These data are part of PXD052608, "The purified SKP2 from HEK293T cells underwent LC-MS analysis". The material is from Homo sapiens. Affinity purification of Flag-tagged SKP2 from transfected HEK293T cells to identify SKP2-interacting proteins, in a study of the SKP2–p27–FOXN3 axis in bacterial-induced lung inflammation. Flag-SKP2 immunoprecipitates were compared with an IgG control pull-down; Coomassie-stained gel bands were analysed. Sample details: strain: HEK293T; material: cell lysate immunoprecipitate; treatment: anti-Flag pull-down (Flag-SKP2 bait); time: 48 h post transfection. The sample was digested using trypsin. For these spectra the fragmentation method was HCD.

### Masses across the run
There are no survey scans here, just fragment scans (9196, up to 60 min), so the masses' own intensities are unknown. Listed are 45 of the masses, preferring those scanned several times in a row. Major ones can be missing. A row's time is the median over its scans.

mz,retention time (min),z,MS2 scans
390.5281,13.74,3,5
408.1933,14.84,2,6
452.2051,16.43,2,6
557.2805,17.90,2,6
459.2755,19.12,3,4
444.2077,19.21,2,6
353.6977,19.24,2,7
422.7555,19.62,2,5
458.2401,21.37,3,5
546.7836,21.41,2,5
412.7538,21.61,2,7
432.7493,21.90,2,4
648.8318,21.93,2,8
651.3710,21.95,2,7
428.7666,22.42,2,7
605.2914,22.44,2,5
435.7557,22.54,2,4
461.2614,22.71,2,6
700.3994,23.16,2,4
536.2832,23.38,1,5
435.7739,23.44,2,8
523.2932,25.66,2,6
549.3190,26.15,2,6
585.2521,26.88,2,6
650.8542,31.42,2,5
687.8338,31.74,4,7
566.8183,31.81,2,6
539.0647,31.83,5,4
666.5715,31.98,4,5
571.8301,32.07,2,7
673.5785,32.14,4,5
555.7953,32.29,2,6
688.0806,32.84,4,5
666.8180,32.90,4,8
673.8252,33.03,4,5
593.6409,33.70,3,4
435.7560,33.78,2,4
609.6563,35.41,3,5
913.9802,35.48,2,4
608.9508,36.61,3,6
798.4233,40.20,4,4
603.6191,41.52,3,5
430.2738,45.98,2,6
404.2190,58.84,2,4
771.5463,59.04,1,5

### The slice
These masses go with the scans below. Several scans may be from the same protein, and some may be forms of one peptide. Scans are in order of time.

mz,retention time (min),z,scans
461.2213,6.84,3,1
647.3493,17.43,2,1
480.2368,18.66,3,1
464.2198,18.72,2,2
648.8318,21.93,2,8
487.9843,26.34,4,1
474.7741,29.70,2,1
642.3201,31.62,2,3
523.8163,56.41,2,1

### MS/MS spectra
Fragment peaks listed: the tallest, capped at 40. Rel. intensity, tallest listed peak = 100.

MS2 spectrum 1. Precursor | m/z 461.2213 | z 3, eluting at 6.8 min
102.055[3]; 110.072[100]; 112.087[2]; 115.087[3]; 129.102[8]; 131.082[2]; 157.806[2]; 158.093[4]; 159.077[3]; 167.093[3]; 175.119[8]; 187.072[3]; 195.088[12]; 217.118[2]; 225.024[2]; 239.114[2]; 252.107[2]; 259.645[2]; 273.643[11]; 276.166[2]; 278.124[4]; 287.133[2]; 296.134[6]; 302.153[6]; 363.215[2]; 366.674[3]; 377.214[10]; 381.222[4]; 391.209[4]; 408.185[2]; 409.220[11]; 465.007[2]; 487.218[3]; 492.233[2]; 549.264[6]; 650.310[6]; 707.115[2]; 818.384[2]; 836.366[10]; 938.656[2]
Likeliest peptide: HGTIHGQ(deam)TGDTTR [0.99]
Source protein: Filaggrin-2 (FLG2, Q5D862)
Identified fragments: 175.119 y1 | 276.166 y2 | 377.214 y3 | 549.264 y5 | 650.310 y6 | 836.366 y8 | 487.218 y9^2+ | 195.088 b2 | 296.134 b3 | 409.220 b4 | 273.643 b5^2+ | 302.153 b6^2+ | 366.674 b7^2+ | 158.093 y1-NH3 | 278.124 b3-H2O | 391.209 b4-H2O | 167.093 a2 | 381.222 a4 | 131.082 GT-CO internal | 159.077 GT internal | 187.072 GQ(deam) internal | 110.072 imm(H) | 112.087 imm(R-NH3)

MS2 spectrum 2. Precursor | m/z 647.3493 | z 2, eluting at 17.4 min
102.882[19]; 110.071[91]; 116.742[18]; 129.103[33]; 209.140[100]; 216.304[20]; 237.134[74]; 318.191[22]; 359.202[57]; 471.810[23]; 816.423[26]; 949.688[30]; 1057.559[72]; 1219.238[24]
Likeliest peptide: HVLQTAVADSPR [0.90]
Source protein: Treslin (TICRR, Q7Z2Z1)
Identified fragments: 359.202 y3 | 816.423 y8 | 1057.559 y10 | 237.134 b2 | 209.140 a2 | 110.071 imm(H)

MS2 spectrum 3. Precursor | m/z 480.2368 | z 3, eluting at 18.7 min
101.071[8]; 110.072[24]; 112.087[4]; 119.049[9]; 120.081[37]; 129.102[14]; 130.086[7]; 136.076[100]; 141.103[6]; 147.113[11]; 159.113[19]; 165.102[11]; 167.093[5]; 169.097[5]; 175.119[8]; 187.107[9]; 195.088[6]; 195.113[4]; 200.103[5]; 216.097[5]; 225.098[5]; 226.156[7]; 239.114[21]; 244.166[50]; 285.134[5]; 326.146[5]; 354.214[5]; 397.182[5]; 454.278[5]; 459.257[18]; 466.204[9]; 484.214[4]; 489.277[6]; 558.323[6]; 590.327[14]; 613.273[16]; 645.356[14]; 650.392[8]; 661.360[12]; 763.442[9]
Likeliest peptide: THSASFYSVSQPK [0.99]
Source protein: Treslin (TICRR, Q7Z2Z1)
Identified fragments: 147.113 y1 | 244.166 y2 | 459.257 y4 | 558.323 y5 | 645.356 y6 | 239.114 b2 | 326.146 b3 | 397.182 b4 | 484.214 b5 | 129.102 y1-H2O | 130.086 y1-NH3 | 226.156 y2-H2O | 354.214 y3-H2O | 466.204 b5-H2O | 613.273 b6-H2O | 159.113 SV-CO internal | 169.097 SV-H2O internal | 187.107 SV internal | 216.097 SQ internal | 225.098 HS internal | 101.071 imm(Q) | 110.072 imm(H) | 120.081 imm(F) | 136.076 imm(Y)

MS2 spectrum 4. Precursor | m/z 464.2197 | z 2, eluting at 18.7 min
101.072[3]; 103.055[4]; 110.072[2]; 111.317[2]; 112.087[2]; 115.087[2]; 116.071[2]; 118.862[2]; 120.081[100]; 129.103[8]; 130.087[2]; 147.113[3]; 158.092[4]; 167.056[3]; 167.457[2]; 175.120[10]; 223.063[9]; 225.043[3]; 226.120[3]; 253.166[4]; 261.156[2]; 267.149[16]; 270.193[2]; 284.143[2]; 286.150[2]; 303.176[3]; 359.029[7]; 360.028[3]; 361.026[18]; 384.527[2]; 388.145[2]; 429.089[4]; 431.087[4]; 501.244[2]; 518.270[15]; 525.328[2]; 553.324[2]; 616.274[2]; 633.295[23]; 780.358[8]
Likeliest peptide: FFDSQGAR [0.99]
Source protein: Treslin (TICRR, Q7Z2Z1)
Identified fragments: 175.120 y1 | 303.176 y3 | 518.270 y5 | 633.295 y6 | 780.358 y7 | 158.092 y1-NH3 | 286.150 y3-NH3 | 501.244 y5-NH3 | 616.274 y6-NH3 | 267.149 a2 | 388.145 DSQG internal | 101.072 imm(Q) | 112.087 imm(R-NH3) | 120.081 imm(F)

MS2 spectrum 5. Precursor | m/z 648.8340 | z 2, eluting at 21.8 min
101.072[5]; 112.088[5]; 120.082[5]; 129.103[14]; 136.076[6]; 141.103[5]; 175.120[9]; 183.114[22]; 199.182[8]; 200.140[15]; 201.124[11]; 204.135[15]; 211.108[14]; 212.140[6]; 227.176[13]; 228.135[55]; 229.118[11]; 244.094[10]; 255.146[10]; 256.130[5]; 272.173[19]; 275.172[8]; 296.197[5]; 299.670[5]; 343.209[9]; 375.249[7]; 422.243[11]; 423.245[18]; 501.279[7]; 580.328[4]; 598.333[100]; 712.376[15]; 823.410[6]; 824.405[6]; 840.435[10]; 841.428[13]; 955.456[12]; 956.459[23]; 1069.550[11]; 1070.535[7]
Likeliest peptide: INLIYGTM(ox)AER [0.90]
Source protein: MOB kinase activator 3C (MOB3C, Q70IA8)
Identified fragments: 175.120 y1 | 956.459 y8 | 1069.550 y9 | 228.135 b2 | 211.108 b2-NH3 | 200.140 a2 | 112.088 imm(R-NH3) | 136.076 imm(Y)

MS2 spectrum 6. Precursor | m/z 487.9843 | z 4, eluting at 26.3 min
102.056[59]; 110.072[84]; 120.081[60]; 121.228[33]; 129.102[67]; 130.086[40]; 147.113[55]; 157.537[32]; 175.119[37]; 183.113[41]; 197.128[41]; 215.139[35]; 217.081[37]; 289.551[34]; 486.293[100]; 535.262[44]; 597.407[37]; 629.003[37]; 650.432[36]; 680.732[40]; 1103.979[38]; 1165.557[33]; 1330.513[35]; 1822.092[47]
Likeliest peptide: unidentified

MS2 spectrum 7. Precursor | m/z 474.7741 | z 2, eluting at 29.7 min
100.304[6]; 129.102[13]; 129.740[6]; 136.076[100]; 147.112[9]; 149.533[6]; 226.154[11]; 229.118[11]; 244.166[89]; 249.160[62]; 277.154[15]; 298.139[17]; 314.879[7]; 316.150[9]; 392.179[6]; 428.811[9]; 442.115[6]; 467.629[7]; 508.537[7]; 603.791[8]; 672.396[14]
Likeliest peptide: LYIDSIPK [0.90]
Source protein: Treslin (TICRR, Q7Z2Z1)
Identified fragments: 147.112 y1 | 244.166 y2 | 672.396 y6 | 277.154 b2 | 129.102 y1-H2O | 226.154 y2-H2O | 249.160 a2 | 229.118 ID internal | 298.139 IDS-H2O internal | 316.150 IDS internal | 392.179 YID internal | 136.076 imm(Y)

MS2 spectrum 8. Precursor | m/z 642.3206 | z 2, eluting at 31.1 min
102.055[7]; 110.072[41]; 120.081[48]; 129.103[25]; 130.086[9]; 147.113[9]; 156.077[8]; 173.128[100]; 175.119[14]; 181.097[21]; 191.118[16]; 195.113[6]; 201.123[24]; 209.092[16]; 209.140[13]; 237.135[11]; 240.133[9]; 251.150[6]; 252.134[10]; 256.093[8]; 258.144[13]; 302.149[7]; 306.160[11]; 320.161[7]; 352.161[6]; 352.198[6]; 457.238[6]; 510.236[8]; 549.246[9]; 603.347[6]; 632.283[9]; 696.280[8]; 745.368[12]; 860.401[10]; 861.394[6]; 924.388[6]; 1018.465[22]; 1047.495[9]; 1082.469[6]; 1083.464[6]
Likeliest peptide: HVDEAEKEAQK [0.55]
Source protein: Cyclin-A2 (CCNA2, P20248), if the peptide is right
Identified fragments: 147.113 y1 | 603.347 y5 | 1047.495 y9 | 237.135 b2 | 352.161 b3 | 129.103 y1-H2O | 130.086 y1-NH3 | 258.144 y2-NH3 | 457.238 y4-H2O | 209.140 a2 | 102.055 imm(E) | 110.072 imm(H)

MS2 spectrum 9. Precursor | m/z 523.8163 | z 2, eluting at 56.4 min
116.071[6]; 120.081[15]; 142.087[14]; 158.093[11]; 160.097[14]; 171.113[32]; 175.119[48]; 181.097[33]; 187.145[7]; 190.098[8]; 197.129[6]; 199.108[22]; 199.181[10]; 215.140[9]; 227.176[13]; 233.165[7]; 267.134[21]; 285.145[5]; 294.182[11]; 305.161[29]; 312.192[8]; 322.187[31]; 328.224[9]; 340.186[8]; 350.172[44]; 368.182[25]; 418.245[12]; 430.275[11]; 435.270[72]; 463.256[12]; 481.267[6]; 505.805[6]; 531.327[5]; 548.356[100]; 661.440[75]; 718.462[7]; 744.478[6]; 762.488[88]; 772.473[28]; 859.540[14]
Likeliest peptide: (ac)-ELTIFILR [0.90]; (ac)-ELTIIFLR [0.05]
These differ by one swap of neighbours.
Source protein: Thiol S-methyltransferase TMT1A (TMT1A, Q9H8H3)
Identified fragments (best match): 175.119 y1 | 548.356 y4 | 661.440 y5 | 762.488 y6 | 285.145 b2 | 158.093 y1-NH3 | 531.327 y4-NH3 | 744.478 y6-H2O | 267.134 b2-H2O | 368.182 b3-H2O | 481.267 b4-H2O | 187.145 LT-CO internal | 197.129 LT-H2O internal | 199.181 IL-CO internal | 215.140 LT internal | 227.176 IL internal | 328.224 LTI internal | 120.081 imm(F)

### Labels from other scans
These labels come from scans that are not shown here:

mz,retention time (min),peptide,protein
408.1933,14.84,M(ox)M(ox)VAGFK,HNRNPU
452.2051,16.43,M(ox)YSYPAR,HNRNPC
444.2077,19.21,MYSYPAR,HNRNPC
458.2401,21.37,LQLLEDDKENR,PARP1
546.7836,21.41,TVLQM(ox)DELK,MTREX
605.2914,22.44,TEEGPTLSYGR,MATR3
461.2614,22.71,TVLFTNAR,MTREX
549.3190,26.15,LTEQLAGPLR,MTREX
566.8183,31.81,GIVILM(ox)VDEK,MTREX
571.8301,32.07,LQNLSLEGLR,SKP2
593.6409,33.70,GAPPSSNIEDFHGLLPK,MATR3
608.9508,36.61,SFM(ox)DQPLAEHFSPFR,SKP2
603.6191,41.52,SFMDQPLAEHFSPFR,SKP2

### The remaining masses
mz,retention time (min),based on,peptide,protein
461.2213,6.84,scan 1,HGTIHGQ(deam)TGDTTR,FLG2
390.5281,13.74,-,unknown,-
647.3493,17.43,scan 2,HVLQTAVADSPR,TICRR
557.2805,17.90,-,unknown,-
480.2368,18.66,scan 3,THSASFYSVSQPK,TICRR
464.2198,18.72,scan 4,FFDSQGAR,TICRR
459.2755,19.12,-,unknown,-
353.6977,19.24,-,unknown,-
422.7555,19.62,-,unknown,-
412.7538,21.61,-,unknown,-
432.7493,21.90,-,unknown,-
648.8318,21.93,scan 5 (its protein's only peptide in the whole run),INLIYGTM(ox)AER,MOB3C (rests on one peptide)
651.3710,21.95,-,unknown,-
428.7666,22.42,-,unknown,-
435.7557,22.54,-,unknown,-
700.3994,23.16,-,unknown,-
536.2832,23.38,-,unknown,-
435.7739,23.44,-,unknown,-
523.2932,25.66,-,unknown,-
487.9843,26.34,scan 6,unknown,-
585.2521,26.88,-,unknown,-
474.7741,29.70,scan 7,LYIDSIPK,TICRR
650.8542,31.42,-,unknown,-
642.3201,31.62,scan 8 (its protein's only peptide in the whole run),HVDEAEKEAQK (uncertain),"CCNA2, if the peptide is right (rests on one peptide)"
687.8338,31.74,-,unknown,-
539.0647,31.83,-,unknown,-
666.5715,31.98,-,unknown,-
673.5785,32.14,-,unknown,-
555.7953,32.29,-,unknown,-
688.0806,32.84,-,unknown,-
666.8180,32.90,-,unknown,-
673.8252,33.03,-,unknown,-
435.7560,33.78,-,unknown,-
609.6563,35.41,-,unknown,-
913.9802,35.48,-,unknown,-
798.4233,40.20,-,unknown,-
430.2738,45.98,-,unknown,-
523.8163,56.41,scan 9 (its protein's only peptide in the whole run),(ac)-ELTIFILR,TMT1A (rests on one peptide)
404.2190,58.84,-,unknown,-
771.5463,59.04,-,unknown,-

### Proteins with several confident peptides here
- Scans 2, 3, 4 and 7: 4 peptides of Treslin (TICRR, Q7Z2Z1). These scans cover residues 49-56, 432-443, 776-783 and 1024-1036 of its 1910 residues.